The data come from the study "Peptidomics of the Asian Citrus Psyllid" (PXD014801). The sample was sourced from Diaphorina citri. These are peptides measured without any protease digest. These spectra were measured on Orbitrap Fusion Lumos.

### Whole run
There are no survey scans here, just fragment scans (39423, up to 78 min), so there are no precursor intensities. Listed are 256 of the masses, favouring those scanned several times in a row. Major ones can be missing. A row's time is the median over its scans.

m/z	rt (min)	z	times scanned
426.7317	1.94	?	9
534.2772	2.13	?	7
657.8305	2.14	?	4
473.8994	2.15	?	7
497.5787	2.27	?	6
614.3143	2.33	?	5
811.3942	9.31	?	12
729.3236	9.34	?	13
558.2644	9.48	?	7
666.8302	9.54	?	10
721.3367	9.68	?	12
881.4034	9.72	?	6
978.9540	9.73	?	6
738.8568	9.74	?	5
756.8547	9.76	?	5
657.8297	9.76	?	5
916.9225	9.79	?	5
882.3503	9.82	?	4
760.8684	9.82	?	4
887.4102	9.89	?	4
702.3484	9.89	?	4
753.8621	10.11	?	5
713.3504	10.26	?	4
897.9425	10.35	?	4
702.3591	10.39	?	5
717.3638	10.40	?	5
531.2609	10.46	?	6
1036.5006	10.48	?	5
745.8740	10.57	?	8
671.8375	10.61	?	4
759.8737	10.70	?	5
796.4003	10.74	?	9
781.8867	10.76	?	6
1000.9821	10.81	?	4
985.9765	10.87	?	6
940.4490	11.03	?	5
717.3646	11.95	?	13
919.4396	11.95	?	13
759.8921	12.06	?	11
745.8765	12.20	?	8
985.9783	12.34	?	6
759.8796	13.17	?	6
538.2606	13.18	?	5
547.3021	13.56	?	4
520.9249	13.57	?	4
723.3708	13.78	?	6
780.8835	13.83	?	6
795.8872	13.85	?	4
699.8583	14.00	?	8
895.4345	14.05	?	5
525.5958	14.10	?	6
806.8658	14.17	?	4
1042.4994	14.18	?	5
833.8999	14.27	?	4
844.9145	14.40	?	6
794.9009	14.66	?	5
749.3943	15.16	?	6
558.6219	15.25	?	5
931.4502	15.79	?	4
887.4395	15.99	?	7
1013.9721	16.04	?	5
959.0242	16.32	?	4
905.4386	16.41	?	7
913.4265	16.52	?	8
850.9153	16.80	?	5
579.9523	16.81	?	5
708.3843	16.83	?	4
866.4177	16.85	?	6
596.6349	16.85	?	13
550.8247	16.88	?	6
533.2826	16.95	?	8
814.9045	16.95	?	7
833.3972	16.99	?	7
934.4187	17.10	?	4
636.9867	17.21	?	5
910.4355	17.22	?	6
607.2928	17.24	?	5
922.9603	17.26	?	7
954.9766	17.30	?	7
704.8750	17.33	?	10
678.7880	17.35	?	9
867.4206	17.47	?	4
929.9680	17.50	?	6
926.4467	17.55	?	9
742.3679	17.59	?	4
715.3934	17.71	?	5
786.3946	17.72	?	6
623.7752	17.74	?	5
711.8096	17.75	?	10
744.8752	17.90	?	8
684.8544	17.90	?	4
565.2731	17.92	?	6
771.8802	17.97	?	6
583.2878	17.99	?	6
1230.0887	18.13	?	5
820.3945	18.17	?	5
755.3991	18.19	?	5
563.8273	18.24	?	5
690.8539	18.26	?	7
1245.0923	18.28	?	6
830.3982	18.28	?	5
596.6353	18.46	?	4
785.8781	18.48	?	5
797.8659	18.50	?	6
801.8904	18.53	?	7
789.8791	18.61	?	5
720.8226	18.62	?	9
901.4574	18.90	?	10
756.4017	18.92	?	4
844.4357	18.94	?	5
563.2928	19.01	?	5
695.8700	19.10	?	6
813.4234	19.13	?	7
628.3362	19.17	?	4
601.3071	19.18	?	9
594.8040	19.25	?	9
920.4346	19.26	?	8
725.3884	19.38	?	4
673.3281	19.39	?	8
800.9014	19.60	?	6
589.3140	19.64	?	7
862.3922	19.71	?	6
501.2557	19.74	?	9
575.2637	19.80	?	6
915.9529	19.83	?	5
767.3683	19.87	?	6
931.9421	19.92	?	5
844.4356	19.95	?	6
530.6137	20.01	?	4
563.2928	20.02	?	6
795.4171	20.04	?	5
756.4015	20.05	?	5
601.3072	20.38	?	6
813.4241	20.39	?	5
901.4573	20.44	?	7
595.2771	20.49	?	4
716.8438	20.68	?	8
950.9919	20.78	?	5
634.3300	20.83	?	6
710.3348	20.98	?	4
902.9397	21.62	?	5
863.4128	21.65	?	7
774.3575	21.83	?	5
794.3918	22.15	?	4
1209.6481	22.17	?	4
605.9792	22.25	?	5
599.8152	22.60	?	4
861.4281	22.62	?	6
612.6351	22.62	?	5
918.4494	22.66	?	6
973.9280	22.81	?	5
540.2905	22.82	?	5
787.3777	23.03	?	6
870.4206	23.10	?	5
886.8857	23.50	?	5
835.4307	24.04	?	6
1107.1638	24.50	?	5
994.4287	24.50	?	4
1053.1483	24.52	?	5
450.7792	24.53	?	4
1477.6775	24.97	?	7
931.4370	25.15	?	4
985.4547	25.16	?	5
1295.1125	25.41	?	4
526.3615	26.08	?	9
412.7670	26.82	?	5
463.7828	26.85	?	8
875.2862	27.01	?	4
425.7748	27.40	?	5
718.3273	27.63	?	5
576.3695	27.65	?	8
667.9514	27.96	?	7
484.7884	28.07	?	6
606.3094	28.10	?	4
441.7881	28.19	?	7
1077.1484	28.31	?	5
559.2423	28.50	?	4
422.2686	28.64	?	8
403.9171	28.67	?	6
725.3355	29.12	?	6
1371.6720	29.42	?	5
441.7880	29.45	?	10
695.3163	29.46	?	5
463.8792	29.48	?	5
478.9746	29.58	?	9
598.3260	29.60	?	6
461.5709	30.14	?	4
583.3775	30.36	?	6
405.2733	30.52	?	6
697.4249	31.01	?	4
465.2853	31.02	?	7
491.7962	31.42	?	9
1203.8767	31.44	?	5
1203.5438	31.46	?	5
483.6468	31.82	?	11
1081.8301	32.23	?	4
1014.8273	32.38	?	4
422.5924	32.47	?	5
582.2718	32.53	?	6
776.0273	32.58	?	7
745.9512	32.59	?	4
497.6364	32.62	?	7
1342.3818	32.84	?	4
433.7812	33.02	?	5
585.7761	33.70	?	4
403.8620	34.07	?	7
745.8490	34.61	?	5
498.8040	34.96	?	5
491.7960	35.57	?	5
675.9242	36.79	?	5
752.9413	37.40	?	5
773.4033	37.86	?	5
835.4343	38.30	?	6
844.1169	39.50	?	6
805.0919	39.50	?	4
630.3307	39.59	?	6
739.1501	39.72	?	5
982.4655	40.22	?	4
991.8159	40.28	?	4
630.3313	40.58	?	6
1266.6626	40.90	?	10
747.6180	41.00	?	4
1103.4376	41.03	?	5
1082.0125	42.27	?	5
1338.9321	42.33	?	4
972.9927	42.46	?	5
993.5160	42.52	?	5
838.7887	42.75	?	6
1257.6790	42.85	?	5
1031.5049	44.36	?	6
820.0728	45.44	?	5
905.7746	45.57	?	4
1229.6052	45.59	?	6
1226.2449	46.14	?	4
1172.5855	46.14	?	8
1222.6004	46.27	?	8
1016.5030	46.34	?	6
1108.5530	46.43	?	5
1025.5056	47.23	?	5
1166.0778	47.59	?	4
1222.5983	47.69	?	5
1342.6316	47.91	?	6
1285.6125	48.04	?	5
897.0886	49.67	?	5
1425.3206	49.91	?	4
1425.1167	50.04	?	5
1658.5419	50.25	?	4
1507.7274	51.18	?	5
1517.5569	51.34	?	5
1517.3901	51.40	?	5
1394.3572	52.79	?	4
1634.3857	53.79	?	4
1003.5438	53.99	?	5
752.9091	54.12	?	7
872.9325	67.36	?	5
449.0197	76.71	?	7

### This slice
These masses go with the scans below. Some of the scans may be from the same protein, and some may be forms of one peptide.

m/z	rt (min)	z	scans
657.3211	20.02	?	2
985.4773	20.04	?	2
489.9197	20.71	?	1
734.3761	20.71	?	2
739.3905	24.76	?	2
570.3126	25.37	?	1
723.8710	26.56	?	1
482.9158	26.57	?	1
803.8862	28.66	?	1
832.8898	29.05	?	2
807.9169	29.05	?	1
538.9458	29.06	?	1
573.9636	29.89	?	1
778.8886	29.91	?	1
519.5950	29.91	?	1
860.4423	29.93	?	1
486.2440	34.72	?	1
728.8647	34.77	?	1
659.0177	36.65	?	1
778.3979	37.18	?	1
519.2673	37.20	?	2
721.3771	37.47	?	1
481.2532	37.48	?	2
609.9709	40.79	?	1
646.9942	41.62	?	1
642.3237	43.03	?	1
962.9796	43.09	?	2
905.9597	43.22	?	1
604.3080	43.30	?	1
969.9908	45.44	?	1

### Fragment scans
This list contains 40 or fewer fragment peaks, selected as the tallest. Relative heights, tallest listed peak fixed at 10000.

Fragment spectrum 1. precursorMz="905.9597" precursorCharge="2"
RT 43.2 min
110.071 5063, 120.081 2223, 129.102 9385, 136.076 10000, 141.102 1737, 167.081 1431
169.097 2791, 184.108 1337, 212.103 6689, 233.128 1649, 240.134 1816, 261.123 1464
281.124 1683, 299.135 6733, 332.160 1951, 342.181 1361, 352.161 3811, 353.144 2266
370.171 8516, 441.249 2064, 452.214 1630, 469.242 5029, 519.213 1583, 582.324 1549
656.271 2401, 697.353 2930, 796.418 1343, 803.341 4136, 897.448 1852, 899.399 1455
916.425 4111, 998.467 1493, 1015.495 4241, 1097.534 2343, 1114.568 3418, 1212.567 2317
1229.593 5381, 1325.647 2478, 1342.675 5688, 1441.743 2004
Peptide: PNSAVLDVVIFHRDDN - 98%
Source protein: Allergen Cr-PI (LOC103514781, A0A1S4EI64)
Fragment annotation: 110.071 -> Imm-H, 120.081 -> Imm-F, 184.108 -> a2, 212.103 -> b2, 281.124 -> b3-H2O, 299.135 -> b3, 352.161 -> b4-H2O, 353.144 -> b4-NH3, 370.171 -> b4, 441.249 -> a5, 452.214 -> b5-NH3, 469.242 -> b5, 519.213 -> y4, 582.324 -> b6, 656.271 -> y5, 697.353 -> b7, 796.418 -> b8, 803.341 -> y6, 897.448 -> precursor-NH3 2+, 899.399 -> y7-NH3, 916.425 -> y7, 998.467 -> y8-NH3, 1015.495 -> y8, 1097.534 -> y9-NH3, 1114.568 -> y9, 1212.567 -> y10-NH3, 1229.593 -> y10, 1325.647 -> y11-NH3, 1342.675 -> y11, 1441.743 -> y12

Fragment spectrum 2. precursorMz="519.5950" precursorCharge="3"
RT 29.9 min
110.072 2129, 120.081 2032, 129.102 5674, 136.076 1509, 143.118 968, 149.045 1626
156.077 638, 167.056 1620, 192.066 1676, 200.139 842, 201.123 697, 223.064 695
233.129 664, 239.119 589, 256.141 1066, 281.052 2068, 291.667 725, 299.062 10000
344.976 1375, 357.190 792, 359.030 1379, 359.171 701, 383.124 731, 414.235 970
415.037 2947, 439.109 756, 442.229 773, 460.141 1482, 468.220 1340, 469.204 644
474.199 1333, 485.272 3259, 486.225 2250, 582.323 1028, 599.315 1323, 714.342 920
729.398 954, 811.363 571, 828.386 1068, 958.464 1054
Peptide: AKDVAPFNDIETHT-(-0.98) - 99%
Source protein: NADH dehydrogenase [ubiquinone] iron-sulfur protein 6, mitochondrial-like (LOC103513427, A0A1S3D866)
Fragment annotation: 110.072 -> Imm-H, 120.081 -> Imm-F, 200.139 -> b2, 256.141 -> y2, 291.667 -> b6 2+, 357.190 -> y3, 359.171 -> int. PFN, 414.235 -> b4, 468.220 -> y4-H2O, 474.199 -> int. PFND, 485.272 -> b5, 582.323 -> b6, 599.315 -> y5, 714.342 -> y6, 729.398 -> b7, 811.363 -> y7-NH3, 828.386 -> y7, 958.464 -> b9

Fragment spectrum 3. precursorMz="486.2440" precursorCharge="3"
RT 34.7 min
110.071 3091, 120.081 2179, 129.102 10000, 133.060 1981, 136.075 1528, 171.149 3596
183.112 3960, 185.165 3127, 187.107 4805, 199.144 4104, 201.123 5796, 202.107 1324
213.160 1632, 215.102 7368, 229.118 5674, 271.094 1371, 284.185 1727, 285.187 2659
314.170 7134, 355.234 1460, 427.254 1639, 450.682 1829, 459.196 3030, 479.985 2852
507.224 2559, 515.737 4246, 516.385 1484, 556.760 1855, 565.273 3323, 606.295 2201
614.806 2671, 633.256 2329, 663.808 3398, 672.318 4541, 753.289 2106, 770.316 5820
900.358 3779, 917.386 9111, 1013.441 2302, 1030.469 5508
Peptide: LDVVIFHRDDNN - 99%
Source protein: Allergen Cr-PI (LOC103514781, A0A1S4EI64)
Fragment annotation: 110.071 -> Imm-H, 120.081 -> Imm-F, 133.060 -> y1, 171.149 -> int. VV-CO, 185.165 -> int. VI-CO, 187.107 -> int. DV-CO, 199.144 -> int. VV, 201.123 -> a2, 213.160 -> int. VI, 215.102 -> int. DV, 229.118 -> b2, 314.170 -> int. DVV, 427.254 -> b4, 450.682 -> y7-NH3 2+, 459.196 -> y7 2+, 507.224 -> y8-NH3 2+, 515.737 -> y8 2+, 556.760 -> y9-NH3 2+, 565.273 -> y9 2+, 606.295 -> y10-NH3 2+, 614.806 -> y10 2+, 633.256 -> y5, 663.808 -> y11-NH3 2+, 672.318 -> y11 2+, 753.289 -> y6-NH3, 770.316 -> y6, 900.358 -> y7-NH3, 917.386 -> y7, 1013.441 -> y8-NH3, 1030.469 -> y8

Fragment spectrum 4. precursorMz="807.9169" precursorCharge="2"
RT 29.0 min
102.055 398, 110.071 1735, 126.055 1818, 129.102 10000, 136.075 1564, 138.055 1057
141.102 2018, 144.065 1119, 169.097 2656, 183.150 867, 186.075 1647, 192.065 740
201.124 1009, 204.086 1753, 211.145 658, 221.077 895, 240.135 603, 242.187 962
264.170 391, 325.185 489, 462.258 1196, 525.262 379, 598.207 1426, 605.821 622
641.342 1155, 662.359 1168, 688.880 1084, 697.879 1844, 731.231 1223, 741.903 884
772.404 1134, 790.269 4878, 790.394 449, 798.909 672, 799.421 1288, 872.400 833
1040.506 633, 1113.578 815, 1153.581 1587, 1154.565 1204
Peptide: APLNEEKEELKLSD - 99%
Source protein: Uncharacterized protein LOC103508667 (LOC103508667, A0A1S3D051)
Fragment annotation: 102.055 -> Imm-E, 141.102 -> a2, 169.097 -> b2, 221.077 -> y2, 264.170 -> b3-H2O, 462.258 -> y4, 525.262 -> b5, 641.342 -> b11 2+, 688.880 -> b12-H2O 2+, 697.879 -> b12 2+, 772.404 -> y13 2+, 798.909 -> precursor-H2O 2+, 1040.506 -> b9, 1153.581 -> b10

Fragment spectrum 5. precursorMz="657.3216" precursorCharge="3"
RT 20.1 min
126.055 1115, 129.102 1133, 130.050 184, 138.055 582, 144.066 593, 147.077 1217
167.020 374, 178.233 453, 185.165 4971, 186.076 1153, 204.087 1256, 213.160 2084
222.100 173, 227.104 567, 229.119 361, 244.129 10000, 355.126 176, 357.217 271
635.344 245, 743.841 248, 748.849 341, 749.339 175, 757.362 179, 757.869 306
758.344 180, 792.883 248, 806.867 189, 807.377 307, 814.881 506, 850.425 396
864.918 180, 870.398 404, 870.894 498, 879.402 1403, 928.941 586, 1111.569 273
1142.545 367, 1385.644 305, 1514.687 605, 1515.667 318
Peptide: IVEDQGEKENNKDNLPQ - 99%
Source protein: Uncharacterized protein PFB0145c-like (LOC103511844, A0A3Q0J3L7)
Fragment annotation: 130.050 -> y1-NH3, 147.077 -> y1, 185.165 -> a2, 213.160 -> b2, 227.104 -> y2-NH3, 229.119 -> int. VE, 244.129 -> y2, 357.217 -> y3, 748.849 -> y13-NH3 2+, 757.362 -> y13 2+, 757.869 -> y13 2+ isotope, 807.377 -> b14 2+, 814.881 -> y14 2+, 870.398 -> y15-H2O 2+, 870.894 -> y15-NH3 2+, 879.402 -> y15 2+, 928.941 -> y16 2+, 1142.545 -> b10

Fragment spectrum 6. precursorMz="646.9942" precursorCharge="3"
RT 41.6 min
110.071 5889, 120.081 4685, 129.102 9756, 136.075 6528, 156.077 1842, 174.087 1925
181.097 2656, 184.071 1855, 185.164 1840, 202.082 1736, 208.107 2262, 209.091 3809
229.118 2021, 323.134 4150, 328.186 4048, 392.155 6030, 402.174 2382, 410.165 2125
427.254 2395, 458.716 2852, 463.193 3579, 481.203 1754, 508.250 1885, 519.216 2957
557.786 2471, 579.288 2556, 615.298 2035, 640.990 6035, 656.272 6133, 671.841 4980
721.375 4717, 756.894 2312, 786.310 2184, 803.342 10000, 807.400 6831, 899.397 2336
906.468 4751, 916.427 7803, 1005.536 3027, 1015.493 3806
Compared with scan 1, the neutral mass is about 128.06 Da heavier. The peaks in common include that scan's y4, y5, y6, y7 and y8.
Peptide: QPNSAVLDVVIFHRDDN - 99%
Source protein: Allergen Cr-PI (LOC103514781, A0A1S4EI64)
Fragment annotation: 110.071 -> Imm-H, 120.081 -> Imm-F, 174.087 -> int. NS-CO, 184.071 -> int. NS-H2O, 202.082 -> int. NS, 208.107 -> b2-H2O, 209.091 -> b2-NH3, 229.118 -> int. LD, 323.134 -> b3-NH3, 328.186 -> int. VLD, 402.174 -> y6 2+, 410.165 -> b4-NH3, 427.254 -> int. VLDV, 458.716 -> y7 2+, 481.203 -> b5-NH3, 508.250 -> y8 2+, 519.216 -> y4, 557.786 -> y9 2+, 579.288 -> b6-H2O, 615.298 -> y10 2+, 640.990 -> precursor-H2O 3+, 656.272 -> y5, 671.841 -> y11 2+, 721.375 -> y12 2+, 756.894 -> y13 2+, 786.310 -> y6-NH3, 803.342 -> y6, 807.400 -> b8-H2O, 899.397 -> y7-NH3, 906.468 -> b9-H2O, 916.427 -> y7, 1005.536 -> b10-H2O, 1015.493 -> y8

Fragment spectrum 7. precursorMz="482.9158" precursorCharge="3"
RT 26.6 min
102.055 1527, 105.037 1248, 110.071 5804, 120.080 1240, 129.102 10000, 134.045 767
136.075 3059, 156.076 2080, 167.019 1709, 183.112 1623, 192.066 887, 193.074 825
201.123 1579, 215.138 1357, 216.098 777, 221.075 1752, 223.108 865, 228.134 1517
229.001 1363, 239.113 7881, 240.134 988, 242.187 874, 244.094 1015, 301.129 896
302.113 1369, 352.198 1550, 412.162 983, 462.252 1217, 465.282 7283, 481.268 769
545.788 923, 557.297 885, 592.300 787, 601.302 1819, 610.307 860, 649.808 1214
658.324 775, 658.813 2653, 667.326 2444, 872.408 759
Against scan 4, the neutral mass is about 168.09 Da lighter. The peaks in common include that scan's y2 and y4. Shifted by that mass, divided by the ion's charge: scan 4's b9 to 872.408 (b7 here), b11 2+ to 557.297 (b9 2+ here).
Peptide: LNEEKEELKLSD - 99%
Source protein: Uncharacterized protein LOC103508667 (LOC103508667, A0A1S3D051)
Fragment annotation: 102.055 -> Imm-E, 134.045 -> y1, 221.075 -> y2, 228.134 -> b2, 462.252 -> y4, 481.268 -> y8 2+, 545.788 -> y9 2+, 557.297 -> b9 2+, 601.302 -> y10-H2O 2+, 610.307 -> y10 2+, 658.324 -> y11-H2O 2+, 658.813 -> y11-NH3 2+, 667.326 -> y11 2+, 872.408 -> b7

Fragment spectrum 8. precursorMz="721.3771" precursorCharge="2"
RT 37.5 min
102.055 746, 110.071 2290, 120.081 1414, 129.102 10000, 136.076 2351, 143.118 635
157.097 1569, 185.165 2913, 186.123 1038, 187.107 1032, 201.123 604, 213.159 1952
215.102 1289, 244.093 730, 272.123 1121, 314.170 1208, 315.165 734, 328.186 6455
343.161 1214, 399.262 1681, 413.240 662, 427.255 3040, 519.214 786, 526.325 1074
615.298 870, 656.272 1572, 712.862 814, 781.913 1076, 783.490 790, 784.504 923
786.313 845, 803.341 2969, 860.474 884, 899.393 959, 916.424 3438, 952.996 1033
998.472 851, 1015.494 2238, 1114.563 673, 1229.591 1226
Against scan 1, this peptide measures about 369.17 Da lighter. Shared peaks include that scan's y4, y5, y6, y7, y8, y9 and y10. Moved by the same mass: scan 1's b6 to 213.159 (b2 here), b7 to 328.186 (b3 here), b8 to 427.255 (b4 here).
Peptide: VLDVVIFHRDDN - 99%
Source protein: Allergen Cr-PI (LOC103514781, A0A1S4EI64)
Fragment annotation: 110.071 -> Imm-H, 120.081 -> Imm-F, 185.165 -> a2, 187.107 -> int. DV-CO, 213.159 -> b2, 215.102 -> int. DV, 314.170 -> int. DVV, 328.186 -> b3, 399.262 -> a4, 427.255 -> b4, 519.214 -> y4, 526.325 -> b5, 615.298 -> y10 2+, 656.272 -> y5, 712.862 -> precursor-NH3 2+, 786.313 -> y6-NH3, 803.341 -> y6, 899.393 -> y7-NH3, 916.424 -> y7, 998.472 -> y8-NH3, 1015.494 -> y8, 1114.563 -> y9, 1229.591 -> y10

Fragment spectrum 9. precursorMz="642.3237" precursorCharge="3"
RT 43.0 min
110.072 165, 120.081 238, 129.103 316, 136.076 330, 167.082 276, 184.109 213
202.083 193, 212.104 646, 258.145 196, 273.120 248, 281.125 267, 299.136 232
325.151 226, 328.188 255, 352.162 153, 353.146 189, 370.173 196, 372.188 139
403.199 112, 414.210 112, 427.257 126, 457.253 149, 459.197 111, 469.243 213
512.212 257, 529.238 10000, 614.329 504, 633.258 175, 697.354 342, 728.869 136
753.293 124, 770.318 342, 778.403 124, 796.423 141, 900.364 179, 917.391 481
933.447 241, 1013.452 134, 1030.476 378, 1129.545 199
Compared with scan 1, this peptide measures about 114.04 Da heavier. Shared peaks include that scan's b2, b3, b4, b5, b7 and b8. Shifted by that mass: that scan's y4 to 633.258 (y5 here), y5 to 770.318 (y6 here), y6 to 917.391 (y7 here), y7 to 1030.476 (y8 here), y8 to 1129.545 (y9 here).
Peptide: PNSAVLDVVIFHRDDNN - 99%
Source protein: Allergen Cr-PI (LOC103514781, A0A1S4EI64)
Fragment annotation: 110.072 -> Imm-H, 120.081 -> Imm-F, 184.109 -> a2, 212.104 -> b2, 258.145 -> int. SAV, 273.120 -> int. NSA, 281.125 -> b3-H2O, 299.136 -> b3, 328.188 -> int. VLD, 352.162 -> b4-H2O, 353.146 -> b4-NH3, 370.173 -> b4, 372.188 -> int. NSAV, 427.257 -> int. VLDV, 459.197 -> y7 2+, 469.243 -> b5, 633.258 -> y5, 697.354 -> b7, 728.869 -> y12 2+, 753.293 -> y6-NH3, 770.318 -> y6, 778.403 -> y13 2+, 796.423 -> b8, 900.364 -> y7-NH3, 917.391 -> y7, 1013.452 -> y8-NH3, 1030.476 -> y8, 1129.545 -> y9

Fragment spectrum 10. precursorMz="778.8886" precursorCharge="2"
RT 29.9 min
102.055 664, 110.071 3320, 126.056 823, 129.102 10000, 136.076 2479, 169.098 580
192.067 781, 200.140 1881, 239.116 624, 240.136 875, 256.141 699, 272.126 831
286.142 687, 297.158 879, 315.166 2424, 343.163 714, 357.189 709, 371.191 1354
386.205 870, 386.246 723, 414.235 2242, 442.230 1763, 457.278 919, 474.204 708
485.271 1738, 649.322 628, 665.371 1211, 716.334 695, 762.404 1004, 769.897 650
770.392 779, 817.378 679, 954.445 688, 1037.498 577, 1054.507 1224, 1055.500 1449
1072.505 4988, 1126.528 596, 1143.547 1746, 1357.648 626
The same neutral mass as scan 2, at another charge and at about the same time. Shared peaks include scan 2's b2, b4, b5, y2 and y3.
Peptide: AKDVAPFNDIETHT-(-0.98) - 90%
Source protein: NADH dehydrogenase [ubiquinone] iron-sulfur protein 6, mitochondrial-like (LOC103513427, A0A1S3D866)
Fragment annotation: 102.055 -> Imm-E, 110.071 -> Imm-H, 169.098 -> int. AP, 200.140 -> b2, 239.116 -> int. TH, 256.141 -> y2, 286.142 -> int. DVA, 297.158 -> b3-H2O, 315.166 -> b3, 343.163 -> int. NDI, 357.189 -> y3, 414.235 -> b4, 457.278 -> a5, 485.271 -> b5, 769.897 -> precursor-H2O 2+, 770.392 -> precursor-H2O 2+ isotope, 1054.507 -> b10-NH3, 1072.505 -> y9, 1126.528 -> y10-NH3, 1143.547 -> y10, 1357.648 -> y12

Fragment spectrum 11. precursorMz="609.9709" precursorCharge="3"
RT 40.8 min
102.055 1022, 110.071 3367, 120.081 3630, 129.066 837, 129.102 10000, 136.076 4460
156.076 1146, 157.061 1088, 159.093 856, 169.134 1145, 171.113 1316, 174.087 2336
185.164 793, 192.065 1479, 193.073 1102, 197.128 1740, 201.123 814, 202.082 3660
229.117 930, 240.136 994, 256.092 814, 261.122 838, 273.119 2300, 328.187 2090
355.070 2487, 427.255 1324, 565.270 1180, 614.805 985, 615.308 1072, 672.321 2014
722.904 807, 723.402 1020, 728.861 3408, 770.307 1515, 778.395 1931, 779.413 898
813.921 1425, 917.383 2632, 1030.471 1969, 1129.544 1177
Relative to scan 9, the neutral mass is about 97.06 Da lighter. The peaks in common include scan 9's y6, y7, y8, y9, y12 2+ and y13 2+. Moved by the same mass: scan 9's b3 to 202.082 (b2 here), b4 to 273.119 (b3 here).
Peptide: NSAVLDVVIFHRDDNN - 99%
Source protein: Allergen Cr-PI (LOC103514781, A0A1S4EI64)
Fragment annotation: 110.071 -> Imm-H, 120.081 -> Imm-F, 171.113 -> int. AV, 174.087 -> a2, 201.123 -> int. LD-CO, 202.082 -> b2, 229.117 -> int. LD, 256.092 -> b3-NH3, 273.119 -> b3, 328.187 -> int. VLD, 427.255 -> int. VLDV, 565.270 -> y9 2+, 614.805 -> y10 2+, 615.308 -> y10 2+ isotope, 672.321 -> y11 2+, 728.861 -> y12 2+, 770.307 -> y6, 778.395 -> y13 2+, 813.921 -> y14 2+, 917.383 -> y7, 1030.471 -> y8, 1129.544 -> y9

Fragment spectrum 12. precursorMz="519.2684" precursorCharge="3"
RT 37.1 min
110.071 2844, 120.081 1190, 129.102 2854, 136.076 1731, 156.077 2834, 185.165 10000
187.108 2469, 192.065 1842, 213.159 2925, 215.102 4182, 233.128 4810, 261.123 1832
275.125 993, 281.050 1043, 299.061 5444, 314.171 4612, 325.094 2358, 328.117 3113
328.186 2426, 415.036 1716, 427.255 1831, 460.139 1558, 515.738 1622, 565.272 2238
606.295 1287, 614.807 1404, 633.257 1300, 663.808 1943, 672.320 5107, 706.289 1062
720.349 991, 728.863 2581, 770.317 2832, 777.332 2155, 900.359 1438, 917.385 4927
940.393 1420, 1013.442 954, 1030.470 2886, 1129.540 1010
Compared with scan 3, this peptide measures about 99.07 Da heavier. Recurring here: scan 3's y5, y6, y7, y8, y8 2+, y9 2+, y10 2+ and y11 2+. Moved by the same mass: scan 3's b2 to 328.186 (b3 here).
Peptide: VLDVVIFHRDDNN - 99%
Source protein: Allergen Cr-PI (LOC103514781, A0A1S4EI64)
Fragment annotation: 110.071 -> Imm-H, 120.081 -> Imm-F, 185.165 -> a2, 187.108 -> int. DV-CO, 213.159 -> b2, 215.102 -> int. DV, 314.171 -> int. DVV, 328.186 -> b3, 427.255 -> b4, 515.738 -> y8 2+, 565.272 -> y9 2+, 606.295 -> y10-NH3 2+, 614.807 -> y10 2+, 633.257 -> y5, 663.808 -> y11-NH3 2+, 672.320 -> y11 2+, 720.349 -> y12-NH3 2+, 728.863 -> y12 2+, 770.317 -> y6, 900.359 -> y7-NH3, 917.385 -> y7, 1013.442 -> y8-NH3, 1030.470 -> y8, 1129.540 -> y9

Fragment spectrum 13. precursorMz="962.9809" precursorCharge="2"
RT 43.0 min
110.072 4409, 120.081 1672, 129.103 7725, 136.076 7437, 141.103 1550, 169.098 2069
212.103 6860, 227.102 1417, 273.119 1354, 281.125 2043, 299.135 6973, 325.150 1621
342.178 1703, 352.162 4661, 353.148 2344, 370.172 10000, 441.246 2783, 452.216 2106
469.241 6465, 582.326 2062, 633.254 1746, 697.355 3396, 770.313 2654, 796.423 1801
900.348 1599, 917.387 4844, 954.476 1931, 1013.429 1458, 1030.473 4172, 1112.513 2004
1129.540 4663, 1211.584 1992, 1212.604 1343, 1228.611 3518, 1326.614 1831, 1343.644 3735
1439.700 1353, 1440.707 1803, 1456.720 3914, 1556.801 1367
Same neutral mass as scan 9, in a different charge state and at about the same time. Shared peaks include that scan's b5, b7, b8, y5, y6, y7, y8 and y9.
Peptide: PNSAVLDVVIFHRDDNN - 95%
Source protein: Allergen Cr-PI (LOC103514781, A0A1S4EI64)
Fragment annotation: 110.072 -> Imm-H, 120.081 -> Imm-F, 212.103 -> b2, 273.119 -> int. NSA, 281.125 -> b3-H2O, 299.135 -> b3, 342.178 -> a4, 352.162 -> b4-H2O, 353.148 -> b4-NH3, 370.172 -> b4, 441.246 -> a5, 452.216 -> b5-NH3, 469.241 -> b5, 582.326 -> b6, 633.254 -> y5, 697.355 -> b7, 770.313 -> y6, 796.423 -> b8, 917.387 -> y7, 954.476 -> precursor-NH3 2+, 1030.473 -> y8, 1112.513 -> y9-NH3, 1129.540 -> y9, 1211.584 -> y10-NH3, 1228.611 -> y10, 1326.614 -> y11-NH3, 1343.644 -> y11, 1439.700 -> y12-NH3, 1440.707 -> y12-NH3 isotope, 1456.720 -> y12

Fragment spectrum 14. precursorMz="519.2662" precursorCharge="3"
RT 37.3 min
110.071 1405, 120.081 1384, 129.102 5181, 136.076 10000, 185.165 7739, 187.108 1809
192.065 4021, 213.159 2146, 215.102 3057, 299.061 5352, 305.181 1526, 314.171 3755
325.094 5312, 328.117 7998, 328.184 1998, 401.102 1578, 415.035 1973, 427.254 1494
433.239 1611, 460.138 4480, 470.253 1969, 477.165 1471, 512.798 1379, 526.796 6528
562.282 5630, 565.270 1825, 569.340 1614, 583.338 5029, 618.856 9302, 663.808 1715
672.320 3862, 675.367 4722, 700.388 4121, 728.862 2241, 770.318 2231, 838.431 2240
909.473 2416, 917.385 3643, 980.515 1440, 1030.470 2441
The same precursor as scan 12 and at about the same time. Recurring here: scan 12's b3, b4, y6, y7, y8, y9 2+, y11 2+ and y12 2+.
Peptide: VLDVVIFHRDDNN - 99%
Source protein: Allergen Cr-PI (LOC103514781, A0A1S4EI64)
Fragment annotation: 110.071 -> Imm-H, 120.081 -> Imm-F, 185.165 -> a2, 213.159 -> b2, 314.171 -> int. DVV, 328.184 -> b3, 427.254 -> b4, 565.270 -> y9 2+, 663.808 -> y11-NH3 2+, 672.320 -> y11 2+, 728.862 -> y12 2+, 770.318 -> y6, 917.385 -> y7, 1030.470 -> y8

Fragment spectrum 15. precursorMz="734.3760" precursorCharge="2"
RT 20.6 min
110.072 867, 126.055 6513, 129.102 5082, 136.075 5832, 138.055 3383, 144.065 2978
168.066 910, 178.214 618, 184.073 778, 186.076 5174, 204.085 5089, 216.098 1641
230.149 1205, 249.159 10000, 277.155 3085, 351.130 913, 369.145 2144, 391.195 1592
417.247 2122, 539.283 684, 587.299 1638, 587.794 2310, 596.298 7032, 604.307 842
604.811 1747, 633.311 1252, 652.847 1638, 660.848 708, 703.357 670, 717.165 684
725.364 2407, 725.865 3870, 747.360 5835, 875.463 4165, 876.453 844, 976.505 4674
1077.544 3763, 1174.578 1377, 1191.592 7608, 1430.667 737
Peptide: YINTTKNTDRIE - 99%
Source protein: Uncharacterized protein LOC103522857 (LOC103522857, A0A1S3DQC2)
Fragment annotation: 136.075 -> Imm-Y, 216.098 -> int. NT, 230.149 -> int. TK, 249.159 -> a2, 277.155 -> b2, 391.195 -> b3, 417.247 -> y3, 539.283 -> y9 2+, 587.299 -> y10-H2O 2+, 587.794 -> y10-NH3 2+, 596.298 -> y10 2+, 604.307 -> b10 2+, 633.311 -> y5, 652.847 -> y11 2+, 660.848 -> b11 2+, 725.364 -> precursor-H2O 2+, 725.865 -> precursor-NH3 2+, 747.360 -> y6, 875.463 -> y7, 976.505 -> y8, 1077.544 -> y9, 1174.578 -> y10-NH3, 1191.592 -> y10

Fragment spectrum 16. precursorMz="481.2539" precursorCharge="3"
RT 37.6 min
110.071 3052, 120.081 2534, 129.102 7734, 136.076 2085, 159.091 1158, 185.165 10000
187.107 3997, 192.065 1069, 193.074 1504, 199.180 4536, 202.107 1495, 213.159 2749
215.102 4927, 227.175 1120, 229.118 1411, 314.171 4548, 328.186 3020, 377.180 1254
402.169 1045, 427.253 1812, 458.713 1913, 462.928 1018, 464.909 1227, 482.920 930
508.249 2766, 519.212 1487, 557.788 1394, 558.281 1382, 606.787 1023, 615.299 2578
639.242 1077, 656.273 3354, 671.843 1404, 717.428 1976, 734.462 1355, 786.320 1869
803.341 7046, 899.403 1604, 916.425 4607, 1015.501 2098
Same neutral mass as scan 8, at another charge and at about the same time. The peaks in common include that scan's b3, b4, y4, y5, y6, y7, y8 and y10 2+.
Peptide: VLDVVIFHRDDN - 99%
Source protein: Allergen Cr-PI (LOC103514781, A0A1S4EI64)
Fragment annotation: 110.071 -> Imm-H, 120.081 -> Imm-F, 185.165 -> a2, 187.107 -> int. DV-CO, 213.159 -> b2, 215.102 -> int. DV, 229.118 -> int. LD, 314.171 -> int. DVV, 328.186 -> b3, 402.169 -> y6 2+, 427.253 -> b4, 458.713 -> y7 2+, 508.249 -> y8 2+, 519.212 -> y4, 557.788 -> y9 2+, 606.787 -> y10-NH3 2+, 615.299 -> y10 2+, 639.242 -> y5-NH3, 656.273 -> y5, 671.843 -> y11 2+, 786.320 -> y6-NH3, 803.341 -> y6, 899.403 -> y7-NH3, 916.425 -> y7, 1015.501 -> y8

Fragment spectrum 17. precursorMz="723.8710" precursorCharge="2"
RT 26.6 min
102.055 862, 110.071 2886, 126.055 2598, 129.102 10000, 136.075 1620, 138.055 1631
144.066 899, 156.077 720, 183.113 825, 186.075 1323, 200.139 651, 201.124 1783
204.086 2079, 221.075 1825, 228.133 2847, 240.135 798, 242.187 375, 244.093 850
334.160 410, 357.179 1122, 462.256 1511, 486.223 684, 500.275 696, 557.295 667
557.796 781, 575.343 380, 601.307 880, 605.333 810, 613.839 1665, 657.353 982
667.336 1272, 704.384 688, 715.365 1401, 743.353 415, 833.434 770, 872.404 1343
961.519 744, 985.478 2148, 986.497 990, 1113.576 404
Same neutral mass as scan 7, in a different charge state and at about the same time. Shared peaks include that scan's b2, b7, b9 2+, y2, y4 and y11 2+.
Peptide: LNEEKEELKLSD - 99%
Source protein: Uncharacterized protein LOC103508667 (LOC103508667, A0A1S3D051)
Fragment annotation: 102.055 -> Imm-E, 183.113 -> int. LS-H2O, 200.139 -> a2, 201.124 -> int. LS, 221.075 -> y2, 228.133 -> b2, 242.187 -> int. LK, 244.093 -> int. NE, 334.160 -> y3, 357.179 -> b3, 462.256 -> y4, 486.223 -> b4, 500.275 -> int. KEEL, 557.295 -> b9 2+, 557.796 -> b9 2+ isotope, 575.343 -> y5, 601.307 -> y10-H2O 2+, 605.333 -> b10-NH3 2+, 613.839 -> b10 2+, 657.353 -> b11 2+, 667.336 -> y11 2+, 704.384 -> y6, 715.365 -> precursor-NH3 2+, 743.353 -> b6, 833.434 -> y7, 872.404 -> b7, 961.519 -> y8, 985.478 -> b8, 1113.576 -> b9

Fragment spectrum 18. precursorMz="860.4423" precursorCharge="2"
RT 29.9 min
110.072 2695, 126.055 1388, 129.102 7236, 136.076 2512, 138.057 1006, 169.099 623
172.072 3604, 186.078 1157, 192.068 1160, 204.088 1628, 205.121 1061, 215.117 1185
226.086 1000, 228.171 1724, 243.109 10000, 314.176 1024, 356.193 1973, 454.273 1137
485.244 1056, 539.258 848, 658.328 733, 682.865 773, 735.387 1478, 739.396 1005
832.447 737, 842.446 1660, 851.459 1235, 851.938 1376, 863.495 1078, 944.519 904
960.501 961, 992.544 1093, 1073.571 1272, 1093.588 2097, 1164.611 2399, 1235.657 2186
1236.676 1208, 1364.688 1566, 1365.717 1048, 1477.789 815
Peptide: NGALEAATEKSKDLSSV - 99%
Source protein: Pyrroline-5-carboxylate reductase (LOC103520577, A0A1S3DKT3)
Fragment annotation: 172.072 -> b2, 205.121 -> y2, 215.117 -> a3, 226.086 -> b3-NH3, 243.109 -> b3, 356.193 -> b4, 485.244 -> b5, 539.258 -> b6-NH3, 658.328 -> b13 2+, 682.865 -> y13 2+, 735.387 -> y7, 739.396 -> y14 2+, 851.459 -> precursor-H2O 2+, 851.938 -> precursor-NH3 2+, 863.495 -> y8, 992.544 -> y9, 1093.588 -> y10, 1164.611 -> y11, 1235.657 -> y12, 1364.688 -> y13, 1477.789 -> y14

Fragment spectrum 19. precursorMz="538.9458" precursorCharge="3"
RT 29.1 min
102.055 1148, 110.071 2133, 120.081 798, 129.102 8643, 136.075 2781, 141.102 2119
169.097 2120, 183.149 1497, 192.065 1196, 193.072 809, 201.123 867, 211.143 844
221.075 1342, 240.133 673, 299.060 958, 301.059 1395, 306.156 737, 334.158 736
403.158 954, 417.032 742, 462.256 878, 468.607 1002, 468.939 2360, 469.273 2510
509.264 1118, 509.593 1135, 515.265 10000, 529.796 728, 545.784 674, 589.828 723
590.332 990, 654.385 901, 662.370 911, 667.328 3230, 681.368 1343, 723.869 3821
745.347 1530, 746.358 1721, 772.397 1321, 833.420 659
Same neutral mass as scan 4, in a different charge state and at about the same time. Shared peaks include scan 4's b2, y2, y4 and y13 2+.
Peptide: APLNEEKEELKLSD - 99%
Source protein: Uncharacterized protein LOC103508667 (LOC103508667, A0A1S3D051)
Fragment annotation: 102.055 -> Imm-E, 141.102 -> a2, 169.097 -> b2, 221.075 -> y2, 334.158 -> y3, 462.256 -> y4, 515.265 -> y13 3+, 545.784 -> y9 2+, 667.328 -> y11 2+, 723.869 -> y12 2+, 772.397 -> y13 2+, 833.420 -> y7

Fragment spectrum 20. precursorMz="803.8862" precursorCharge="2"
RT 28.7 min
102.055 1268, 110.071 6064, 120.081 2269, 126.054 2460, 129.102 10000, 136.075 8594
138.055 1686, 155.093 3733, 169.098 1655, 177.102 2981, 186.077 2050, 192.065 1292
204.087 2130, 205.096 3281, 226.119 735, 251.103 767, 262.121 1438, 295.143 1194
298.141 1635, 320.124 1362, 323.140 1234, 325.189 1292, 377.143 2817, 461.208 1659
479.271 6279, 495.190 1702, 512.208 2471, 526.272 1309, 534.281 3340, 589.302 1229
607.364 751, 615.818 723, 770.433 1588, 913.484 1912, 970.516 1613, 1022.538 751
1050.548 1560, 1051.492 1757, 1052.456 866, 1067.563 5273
Peptide: GFGDYPAEYKPQVH-(-0.98) - 99%
Source protein: ATP synthase subunit f, mitochondrial (LOC103511755, A0A3Q0J3B7)
Fragment annotation: 102.055 -> Imm-E, 110.071 -> Imm-H, 120.081 -> Imm-F, 136.075 -> Imm-Y, 155.093 -> y1, 169.098 -> int. PA, 177.102 -> a2, 205.096 -> b2, 226.119 -> int. PQ, 262.121 -> b3, 298.141 -> int. PAE, 320.124 -> int. FGD, 325.189 -> int. PQV, 377.143 -> b4, 479.271 -> y4, 534.281 -> y9 2+, 607.364 -> y5, 615.818 -> y10 2+, 770.433 -> y6, 970.516 -> y8, 1050.548 -> y9-NH3, 1067.563 -> y9

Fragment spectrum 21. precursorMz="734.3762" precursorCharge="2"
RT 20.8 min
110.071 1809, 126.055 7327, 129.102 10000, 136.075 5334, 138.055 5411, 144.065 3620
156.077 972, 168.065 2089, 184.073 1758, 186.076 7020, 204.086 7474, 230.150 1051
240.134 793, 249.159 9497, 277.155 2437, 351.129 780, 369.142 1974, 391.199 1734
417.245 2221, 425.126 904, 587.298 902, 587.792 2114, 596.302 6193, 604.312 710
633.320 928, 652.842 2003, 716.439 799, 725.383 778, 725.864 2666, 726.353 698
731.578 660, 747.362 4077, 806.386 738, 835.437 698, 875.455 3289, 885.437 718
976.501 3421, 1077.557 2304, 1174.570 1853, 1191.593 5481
The same precursor as scan 15 and at about the same time. Recurring here: that scan's y5, y6, y7, y8, y9, y10, y10 2+ and y11 2+.
Peptide: YINTTKNTDRIE - 99%
Source protein: Uncharacterized protein LOC103522857 (LOC103522857, A0A1S3DQC2)
Fragment annotation: 136.075 -> Imm-Y, 230.150 -> int. TK, 249.159 -> a2, 277.155 -> b2, 391.199 -> b3, 417.245 -> y3, 587.298 -> y10-H2O 2+, 587.792 -> y10-NH3 2+, 596.302 -> y10 2+, 604.312 -> b10 2+, 633.320 -> y5, 652.842 -> y11 2+, 725.864 -> precursor-NH3 2+, 747.362 -> y6, 835.437 -> b7, 875.455 -> y7, 976.501 -> y8, 1077.557 -> y9, 1174.570 -> y10-NH3, 1191.593 -> y10

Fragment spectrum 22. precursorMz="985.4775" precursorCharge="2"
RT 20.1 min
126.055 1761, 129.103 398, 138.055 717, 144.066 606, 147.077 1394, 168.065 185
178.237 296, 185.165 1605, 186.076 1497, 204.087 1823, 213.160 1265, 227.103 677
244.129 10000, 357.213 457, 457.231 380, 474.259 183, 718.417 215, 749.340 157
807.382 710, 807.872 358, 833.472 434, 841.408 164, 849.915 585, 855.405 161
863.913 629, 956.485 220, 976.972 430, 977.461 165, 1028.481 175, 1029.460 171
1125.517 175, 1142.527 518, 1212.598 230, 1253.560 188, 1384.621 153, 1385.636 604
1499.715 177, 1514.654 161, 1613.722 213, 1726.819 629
Same neutral mass as scan 5, at another charge and at about the same time. Shared peaks include scan 5's b2, b10, b14 2+, y1, y2 and y3.
Peptide: IVEDQGEKENNKDNLPQ - 99%
Source protein: Uncharacterized protein PFB0145c-like (LOC103511844, A0A3Q0J3L7)
Fragment annotation: 147.077 -> y1, 185.165 -> a2, 213.160 -> b2, 227.103 -> y2-NH3, 244.129 -> y2, 357.213 -> y3, 457.231 -> b4, 807.382 -> b14 2+, 855.405 -> b15-NH3 2+, 863.913 -> b15 2+, 976.972 -> precursor-NH3 2+, 1028.481 -> b9, 1125.517 -> b10-NH3, 1142.527 -> b10, 1499.715 -> b13, 1613.722 -> b14, 1726.819 -> b15

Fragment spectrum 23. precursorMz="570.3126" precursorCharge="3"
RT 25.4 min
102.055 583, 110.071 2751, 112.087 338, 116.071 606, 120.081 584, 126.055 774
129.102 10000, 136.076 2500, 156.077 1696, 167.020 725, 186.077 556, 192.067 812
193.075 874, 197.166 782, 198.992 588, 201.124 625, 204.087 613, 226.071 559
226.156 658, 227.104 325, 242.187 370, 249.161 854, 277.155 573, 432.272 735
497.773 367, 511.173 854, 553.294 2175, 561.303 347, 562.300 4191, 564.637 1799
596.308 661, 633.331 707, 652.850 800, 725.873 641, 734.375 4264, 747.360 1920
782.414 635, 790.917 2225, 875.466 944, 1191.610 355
Relative to scan 21, this peptide measures about 241.18 Da heavier. The peaks in common include scan 21's y5, y6, y7, y10, y10 2+ and y11 2+.
Peptide: KIYINTTKNTDRIE - 99%
Source protein: Uncharacterized protein LOC103522857 (LOC103522857, A0A1S3DQC2)
Fragment annotation: 102.055 -> Imm-E, 112.087 -> Imm-R-NH3, 136.076 -> Imm-Y, 242.187 -> b2, 564.637 -> precursor-NH3 3+, 596.308 -> y10 2+, 633.331 -> y5, 652.850 -> y11 2+, 725.873 -> y12-NH3 2+, 734.375 -> y12 2+, 747.360 -> y6, 782.414 -> y13-NH3 2+, 790.917 -> y13 2+, 875.466 -> y7, 1191.610 -> y10

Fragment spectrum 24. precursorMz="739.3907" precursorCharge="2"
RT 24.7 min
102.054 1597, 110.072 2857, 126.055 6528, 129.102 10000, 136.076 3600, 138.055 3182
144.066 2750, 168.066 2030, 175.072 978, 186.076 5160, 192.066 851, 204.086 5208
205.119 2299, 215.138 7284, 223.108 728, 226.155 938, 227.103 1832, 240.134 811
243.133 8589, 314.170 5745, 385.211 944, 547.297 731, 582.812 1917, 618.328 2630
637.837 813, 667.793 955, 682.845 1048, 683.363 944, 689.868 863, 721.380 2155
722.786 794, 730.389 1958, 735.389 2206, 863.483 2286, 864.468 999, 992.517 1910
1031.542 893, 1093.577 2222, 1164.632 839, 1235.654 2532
Compared with scan 18, this peptide measures about 242.10 Da lighter. Recurring here: scan 18's y2, y7, y8, y10, y11 and y12. Shifted by that mass: that scan's b5 to 243.133 (b2 here).
Peptide: LEAATEKSKDLSSV - 99%
Source protein: Pyrroline-5-carboxylate reductase (LOC103520577, A0A1S3DKT3)
Fragment annotation: 102.054 -> Imm-E, 175.072 -> int. SS, 205.119 -> y2, 215.138 -> a2, 243.133 -> b2, 314.170 -> b3, 385.211 -> b4, 547.297 -> y10 2+, 582.812 -> y11 2+, 618.328 -> y12 2+, 682.845 -> y13 2+, 730.389 -> precursor-H2O 2+, 735.389 -> y7, 863.483 -> y8, 992.517 -> y9, 1093.577 -> y10, 1164.632 -> y11, 1235.654 -> y12

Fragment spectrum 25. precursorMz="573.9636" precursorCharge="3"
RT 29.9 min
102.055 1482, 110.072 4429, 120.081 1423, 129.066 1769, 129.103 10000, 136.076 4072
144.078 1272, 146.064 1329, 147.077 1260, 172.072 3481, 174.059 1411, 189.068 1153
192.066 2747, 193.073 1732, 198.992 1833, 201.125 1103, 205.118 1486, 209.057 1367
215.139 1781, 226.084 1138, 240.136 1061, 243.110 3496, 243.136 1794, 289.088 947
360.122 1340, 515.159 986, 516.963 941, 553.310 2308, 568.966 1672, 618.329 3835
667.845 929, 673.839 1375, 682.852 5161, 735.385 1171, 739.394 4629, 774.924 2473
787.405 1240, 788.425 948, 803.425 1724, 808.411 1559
The same neutral mass as scan 18, in a different charge state and at about the same time. Shared peaks include scan 18's b2, b3, y2, y7, y13 2+ and y14 2+.
Peptide: NGALEAATEKSKDLSSV - 90%
Source protein: Pyrroline-5-carboxylate reductase (LOC103520577, A0A1S3DKT3)
Fragment annotation: 102.055 -> Imm-E, 144.078 -> a2, 172.072 -> b2, 205.118 -> y2, 226.084 -> b3-NH3, 243.110 -> b3, 618.329 -> y12 2+, 673.839 -> y13-H2O 2+, 682.852 -> y13 2+, 735.385 -> y7, 739.394 -> y14 2+, 774.924 -> y15 2+, 803.425 -> y16 2+

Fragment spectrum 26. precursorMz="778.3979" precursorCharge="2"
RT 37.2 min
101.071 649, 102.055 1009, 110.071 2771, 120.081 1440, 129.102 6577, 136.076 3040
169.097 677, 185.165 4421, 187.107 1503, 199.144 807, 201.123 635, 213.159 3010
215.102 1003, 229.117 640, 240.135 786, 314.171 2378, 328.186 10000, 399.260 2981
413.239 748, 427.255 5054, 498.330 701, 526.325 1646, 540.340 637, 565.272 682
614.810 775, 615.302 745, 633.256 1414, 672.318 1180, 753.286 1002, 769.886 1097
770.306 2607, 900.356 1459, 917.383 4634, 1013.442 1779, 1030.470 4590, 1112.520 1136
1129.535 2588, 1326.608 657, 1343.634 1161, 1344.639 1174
Same neutral mass as scan 12, in a different charge state and at about the same time. The peaks in common include scan 12's y5, y6, y7, y8, y9, y9 2+, y10 2+ and y11 2+.
Peptide: VLDVVIFHRDDNN - 99%
Source protein: Allergen Cr-PI (LOC103514781, A0A1S4EI64)
Fragment annotation: 110.071 -> Imm-H, 120.081 -> Imm-F, 185.165 -> a2, 187.107 -> int. DV-CO, 199.144 -> int. VV, 201.123 -> int. LD-CO, 213.159 -> b2, 215.102 -> int. DV, 229.117 -> int. LD, 314.171 -> int. DVV, 328.186 -> b3, 399.260 -> a4, 427.255 -> b4, 498.330 -> a5, 526.325 -> b5, 565.272 -> y9 2+, 614.810 -> y10 2+, 633.256 -> y5, 672.318 -> y11 2+, 753.286 -> y6-NH3, 769.886 -> precursor-NH3 2+, 770.306 -> y6, 900.356 -> y7-NH3, 917.383 -> y7, 1013.442 -> y8-NH3, 1030.470 -> y8, 1112.520 -> y9-NH3, 1129.535 -> y9, 1326.608 -> y11-NH3, 1343.634 -> y11, 1344.639 -> y11 isotope

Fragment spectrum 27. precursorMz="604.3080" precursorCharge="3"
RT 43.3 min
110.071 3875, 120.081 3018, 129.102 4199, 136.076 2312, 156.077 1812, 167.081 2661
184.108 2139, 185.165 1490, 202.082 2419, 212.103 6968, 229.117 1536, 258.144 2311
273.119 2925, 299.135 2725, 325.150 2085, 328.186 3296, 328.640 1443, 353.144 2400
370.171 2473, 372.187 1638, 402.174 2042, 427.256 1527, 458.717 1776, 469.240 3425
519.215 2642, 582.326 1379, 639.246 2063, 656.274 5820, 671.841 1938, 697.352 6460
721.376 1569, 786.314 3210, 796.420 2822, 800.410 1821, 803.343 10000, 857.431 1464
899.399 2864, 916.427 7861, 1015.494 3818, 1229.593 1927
Same neutral mass as scan 1, at another charge and at about the same time. The peaks in common include that scan's b7, b8, y4, y5, y6, y7, y8 and y10.
Peptide: PNSAVLDVVIFHRDDN - 99%
Source protein: Allergen Cr-PI (LOC103514781, A0A1S4EI64)
Fragment annotation: 110.071 -> Imm-H, 120.081 -> Imm-F, 184.108 -> a2, 202.082 -> int. NS, 212.103 -> b2, 229.117 -> int. LD, 258.144 -> int. SAV, 273.119 -> int. NSA, 299.135 -> b3, 328.186 -> int. VLD, 328.640 -> y5 2+, 353.144 -> b4-NH3, 370.171 -> b4, 372.187 -> int. NSAV, 402.174 -> y6 2+, 427.256 -> int. VLDV, 458.717 -> y7 2+, 469.240 -> b5, 519.215 -> y4, 582.326 -> b6, 639.246 -> y5-NH3, 656.274 -> y5, 671.841 -> y11 2+, 697.352 -> b7, 721.376 -> y12 2+, 786.314 -> y6-NH3, 796.420 -> b8, 800.410 -> y14 2+, 803.343 -> y6, 857.431 -> y15 2+, 899.399 -> y7-NH3, 916.427 -> y7, 1015.494 -> y8, 1229.593 -> y10

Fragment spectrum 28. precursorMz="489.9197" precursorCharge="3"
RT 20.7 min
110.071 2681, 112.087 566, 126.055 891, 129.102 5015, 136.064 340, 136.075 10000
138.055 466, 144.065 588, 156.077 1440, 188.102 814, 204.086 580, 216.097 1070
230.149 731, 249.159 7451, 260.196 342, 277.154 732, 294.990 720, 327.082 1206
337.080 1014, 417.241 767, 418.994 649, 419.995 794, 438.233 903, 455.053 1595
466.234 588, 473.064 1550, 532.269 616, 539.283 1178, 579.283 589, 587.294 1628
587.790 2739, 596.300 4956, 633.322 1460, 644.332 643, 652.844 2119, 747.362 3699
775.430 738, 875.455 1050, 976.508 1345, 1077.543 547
The same neutral mass as scan 15, at another charge and at about the same time. Recurring here: scan 15's y5, y6, y7, y8, y9, y9 2+, y10 2+ and y11 2+.
Peptide: YINTTKNTDRIE - 99%
Source protein: Uncharacterized protein LOC103522857 (LOC103522857, A0A1S3DQC2)
Fragment annotation: 112.087 -> Imm-R-NH3, 136.075 -> Imm-Y, 188.102 -> int. NT-CO, 216.097 -> int. NT, 230.149 -> int. TK, 249.159 -> a2, 277.154 -> b2, 417.241 -> y3, 438.233 -> y7 2+, 532.269 -> y4, 539.283 -> y9 2+, 587.294 -> y10-H2O 2+, 587.790 -> y10-NH3 2+, 596.300 -> y10 2+, 633.322 -> y5, 644.332 -> y11-NH3 2+, 652.844 -> y11 2+, 747.362 -> y6, 875.455 -> y7, 976.508 -> y8, 1077.543 -> y9

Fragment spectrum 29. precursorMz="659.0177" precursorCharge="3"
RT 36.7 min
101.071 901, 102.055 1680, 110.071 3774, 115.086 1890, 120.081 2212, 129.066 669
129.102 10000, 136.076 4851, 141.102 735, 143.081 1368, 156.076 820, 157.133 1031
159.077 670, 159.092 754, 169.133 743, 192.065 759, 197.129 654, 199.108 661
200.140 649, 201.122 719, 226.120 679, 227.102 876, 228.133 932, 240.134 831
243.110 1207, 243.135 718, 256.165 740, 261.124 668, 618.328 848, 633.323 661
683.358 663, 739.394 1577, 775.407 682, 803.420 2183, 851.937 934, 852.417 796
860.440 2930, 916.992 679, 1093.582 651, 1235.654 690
Compared with scan 18, the neutral mass is about 255.16 Da heavier. Shared peaks include that scan's y10, y12 and y14 2+.
Peptide: AAINGALEAATEKSKDLSSV - 90%
Source protein: Pyrroline-5-carboxylate reductase (LOC103520577, A0A1S3DKT3)
Fragment annotation: 102.055 -> Imm-E, 115.086 -> a2, 143.081 -> b2, 243.110 -> int. NGA, 256.165 -> b3, 618.328 -> y12 2+, 739.394 -> y14 2+, 803.420 -> y16 2+, 851.937 -> y17-NH3 2+, 860.440 -> y17 2+, 916.992 -> y18 2+, 1093.582 -> y10, 1235.654 -> y12

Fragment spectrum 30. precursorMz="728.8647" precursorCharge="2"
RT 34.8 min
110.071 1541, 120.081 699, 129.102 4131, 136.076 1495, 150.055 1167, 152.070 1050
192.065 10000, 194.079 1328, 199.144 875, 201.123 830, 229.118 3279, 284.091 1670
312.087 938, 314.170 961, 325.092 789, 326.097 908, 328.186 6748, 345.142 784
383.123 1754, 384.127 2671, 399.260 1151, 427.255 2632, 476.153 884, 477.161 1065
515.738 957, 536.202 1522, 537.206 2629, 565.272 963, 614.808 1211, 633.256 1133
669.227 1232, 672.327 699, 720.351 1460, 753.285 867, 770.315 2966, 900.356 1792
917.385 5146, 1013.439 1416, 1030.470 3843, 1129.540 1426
The same neutral mass as scan 3, at another charge and at about the same time. Recurring here: that scan's b4, y5, y6, y7, y8, y8 2+, y9 2+ and y10 2+.
Peptide: LDVVIFHRDDNN - 99%
Source protein: Allergen Cr-PI (LOC103514781, A0A1S4EI64)
Fragment annotation: 110.071 -> Imm-H, 120.081 -> Imm-F, 199.144 -> int. VV, 201.123 -> a2, 229.118 -> b2, 314.170 -> int. DVV, 328.186 -> b3, 399.260 -> a4, 427.255 -> b4, 477.161 -> y4, 515.738 -> y8 2+, 565.272 -> y9 2+, 614.808 -> y10 2+, 633.256 -> y5, 720.351 -> precursor-NH3 2+, 753.285 -> y6-NH3, 770.315 -> y6, 900.356 -> y7-NH3, 917.385 -> y7, 1013.439 -> y8-NH3, 1030.470 -> y8, 1129.540 -> y9

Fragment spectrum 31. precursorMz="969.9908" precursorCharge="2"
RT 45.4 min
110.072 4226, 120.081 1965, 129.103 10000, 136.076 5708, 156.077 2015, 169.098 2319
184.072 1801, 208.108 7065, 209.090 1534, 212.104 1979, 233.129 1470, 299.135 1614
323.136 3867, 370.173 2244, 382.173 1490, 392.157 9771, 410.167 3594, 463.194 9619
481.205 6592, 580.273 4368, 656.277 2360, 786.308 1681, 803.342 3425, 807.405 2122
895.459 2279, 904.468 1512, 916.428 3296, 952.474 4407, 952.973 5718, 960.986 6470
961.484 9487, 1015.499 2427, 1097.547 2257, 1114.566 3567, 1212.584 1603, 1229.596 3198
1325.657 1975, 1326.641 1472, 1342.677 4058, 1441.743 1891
The same neutral mass as scan 6, at another charge, but 4 min later. Recurring here: that scan's y5, y6, y7 and y8.
Peptide: QPNSAVLDVVIFHRDDN - 99%
Source protein: Allergen Cr-PI (LOC103514781, A0A1S4EI64)
Fragment annotation: 110.072 -> Imm-H, 120.081 -> Imm-F, 208.108 -> b2-H2O, 209.090 -> b2-NH3, 212.104 -> int. PN, 299.135 -> int. PNS, 323.136 -> b3-NH3, 370.173 -> int. PNSA, 410.167 -> b4-NH3, 481.205 -> b5-NH3, 580.273 -> b6-NH3, 656.277 -> y5, 786.308 -> y6-NH3, 803.342 -> y6, 807.405 -> b8-H2O, 895.459 -> b16-NH3 2+, 916.428 -> y7, 960.986 -> precursor-H2O 2+, 961.484 -> precursor-NH3 2+, 1015.499 -> y8, 1097.547 -> y9-NH3, 1114.566 -> y9, 1229.596 -> y10, 1325.657 -> y11-NH3, 1342.677 -> y11, 1441.743 -> y12

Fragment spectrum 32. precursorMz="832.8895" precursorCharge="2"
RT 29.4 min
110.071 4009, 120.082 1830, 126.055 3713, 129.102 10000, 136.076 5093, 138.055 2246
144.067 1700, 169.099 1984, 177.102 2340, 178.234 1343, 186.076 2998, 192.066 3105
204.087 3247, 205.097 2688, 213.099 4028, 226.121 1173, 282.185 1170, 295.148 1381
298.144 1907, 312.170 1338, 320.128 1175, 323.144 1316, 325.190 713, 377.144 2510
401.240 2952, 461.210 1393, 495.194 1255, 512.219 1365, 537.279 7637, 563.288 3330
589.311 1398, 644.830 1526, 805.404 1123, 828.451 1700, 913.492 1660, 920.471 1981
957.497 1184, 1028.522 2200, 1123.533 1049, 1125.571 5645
Against scan 20, this peptide measures about 58.01 Da heavier. Recurring here: scan 20's b2 and b4. Moved by the same mass: scan 20's y1 to 213.099 (y2 here), y4 to 537.279 (y5 here), y6 to 828.451 (y7 here), y8 to 1028.522 (y9 here), y9 to 1125.571 (y10 here).
Peptide: GFGDYPAEYKPQVHG - 99%
Source protein: ATP synthase subunit f, mitochondrial (LOC103511755, A0A3Q0J3B7)
Fragment annotation: 110.071 -> Imm-H, 120.082 -> Imm-F, 136.076 -> Imm-Y, 169.099 -> int. PA, 177.102 -> a2, 205.097 -> b2, 213.099 -> y2, 226.121 -> int. PQ, 312.170 -> y3, 320.128 -> int. FGD, 325.190 -> int. PQV, 377.144 -> b4, 537.279 -> y5, 563.288 -> y10 2+, 644.830 -> y11 2+, 828.451 -> y7, 957.497 -> y8, 1028.522 -> y9, 1125.571 -> y10

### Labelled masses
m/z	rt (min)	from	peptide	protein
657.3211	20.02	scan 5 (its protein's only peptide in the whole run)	IVEDQGEKENNKDNLPQ	Uncharacterized protein PFB0145c-like (A0A3Q0J3L7) (rests on one peptide)
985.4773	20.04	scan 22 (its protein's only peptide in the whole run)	IVEDQGEKENNKDNLPQ	Uncharacterized protein PFB0145c-like (A0A3Q0J3L7) (rests on one peptide)
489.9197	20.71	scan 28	YINTTKNTDRIE	Uncharacterized protein LOC103522857 (A0A1S3DQC2)
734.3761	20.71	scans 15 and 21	YINTTKNTDRIE	Uncharacterized protein LOC103522857 (A0A1S3DQC2)
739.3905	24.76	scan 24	LEAATEKSKDLSSV	Pyrroline-5-carboxylate reductase (A0A1S3DKT3)
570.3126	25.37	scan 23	KIYINTTKNTDRIE	Uncharacterized protein LOC103522857 (A0A1S3DQC2)
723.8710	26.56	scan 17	LNEEKEELKLSD	Uncharacterized protein LOC103508667 (A0A1S3D051)
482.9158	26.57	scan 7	LNEEKEELKLSD	Uncharacterized protein LOC103508667 (A0A1S3D051)
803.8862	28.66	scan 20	GFGDYPAEYKPQVH-(-0.98)	ATP synthase subunit f, mitochondrial (A0A3Q0J3B7)
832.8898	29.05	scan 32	GFGDYPAEYKPQVHG	ATP synthase subunit f, mitochondrial (A0A3Q0J3B7)
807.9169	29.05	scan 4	APLNEEKEELKLSD	Uncharacterized protein LOC103508667 (A0A1S3D051)
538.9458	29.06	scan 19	APLNEEKEELKLSD	Uncharacterized protein LOC103508667 (A0A1S3D051)
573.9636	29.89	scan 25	NGALEAATEKSKDLSSV	Pyrroline-5-carboxylate reductase (A0A1S3DKT3)
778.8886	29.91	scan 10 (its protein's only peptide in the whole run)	AKDVAPFNDIETHT-(-0.98)	NADH dehydrogenase [ubiquinone] iron-sulfur protein 6, mitochondrial-like (A0A1S3D866) (rests on one peptide)
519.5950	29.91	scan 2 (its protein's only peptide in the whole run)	AKDVAPFNDIETHT-(-0.98)	NADH dehydrogenase [ubiquinone] iron-sulfur protein 6, mitochondrial-like (A0A1S3D866) (rests on one peptide)
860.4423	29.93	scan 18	NGALEAATEKSKDLSSV	Pyrroline-5-carboxylate reductase (A0A1S3DKT3)
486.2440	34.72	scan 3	LDVVIFHRDDNN	Allergen Cr-PI (A0A1S4EI64)
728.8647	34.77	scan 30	LDVVIFHRDDNN	Allergen Cr-PI (A0A1S4EI64)
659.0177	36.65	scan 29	AAINGALEAATEKSKDLSSV	Pyrroline-5-carboxylate reductase (A0A1S3DKT3)
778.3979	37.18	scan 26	VLDVVIFHRDDNN	Allergen Cr-PI (A0A1S4EI64)
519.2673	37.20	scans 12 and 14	VLDVVIFHRDDNN	Allergen Cr-PI (A0A1S4EI64)
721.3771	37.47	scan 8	VLDVVIFHRDDN	Allergen Cr-PI (A0A1S4EI64)
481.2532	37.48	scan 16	VLDVVIFHRDDN	Allergen Cr-PI (A0A1S4EI64)
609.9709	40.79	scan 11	NSAVLDVVIFHRDDNN	Allergen Cr-PI (A0A1S4EI64)
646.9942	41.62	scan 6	QPNSAVLDVVIFHRDDN	Allergen Cr-PI (A0A1S4EI64)
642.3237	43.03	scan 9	PNSAVLDVVIFHRDDNN	Allergen Cr-PI (A0A1S4EI64)
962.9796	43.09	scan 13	PNSAVLDVVIFHRDDNN	Allergen Cr-PI (A0A1S4EI64)
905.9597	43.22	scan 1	PNSAVLDVVIFHRDDN	Allergen Cr-PI (A0A1S4EI64)
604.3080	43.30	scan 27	PNSAVLDVVIFHRDDN	Allergen Cr-PI (A0A1S4EI64)
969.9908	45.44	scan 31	QPNSAVLDVVIFHRDDN	Allergen Cr-PI (A0A1S4EI64)

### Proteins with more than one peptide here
- Scans 1, 3, 6, 8, 9, 11, 12, 13, 14, 16, 26, 27, 30 and 31: 7 peptides of Allergen Cr-PI (LOC103514781, A0A1S4EI64). These scans cover residues 997-1014 of its 1078 residues.
- Scans 4, 7, 17 and 19: 2 peptides of Uncharacterized protein LOC103508667 (LOC103508667, A0A1S3D051). These scans cover residues 45-58 of its 136 residues.
- Scans 15, 21, 23 and 28: 2 peptides of Uncharacterized protein LOC103522857 (LOC103522857, A0A1S3DQC2). These scans cover residues 133-146 of its 146 residues.
- Scans 18, 24, 25 and 29: 3 peptides of Pyrroline-5-carboxylate reductase (LOC103520577, A0A1S3DKT3). These scans cover residues 80-99 of its 99 residues.
- Scans 20 and 32: 2 peptides of ATP synthase subunit f, mitochondrial (LOC103511755, A0A3Q0J3B7). These scans cover residues 2-16 of its 107 residues.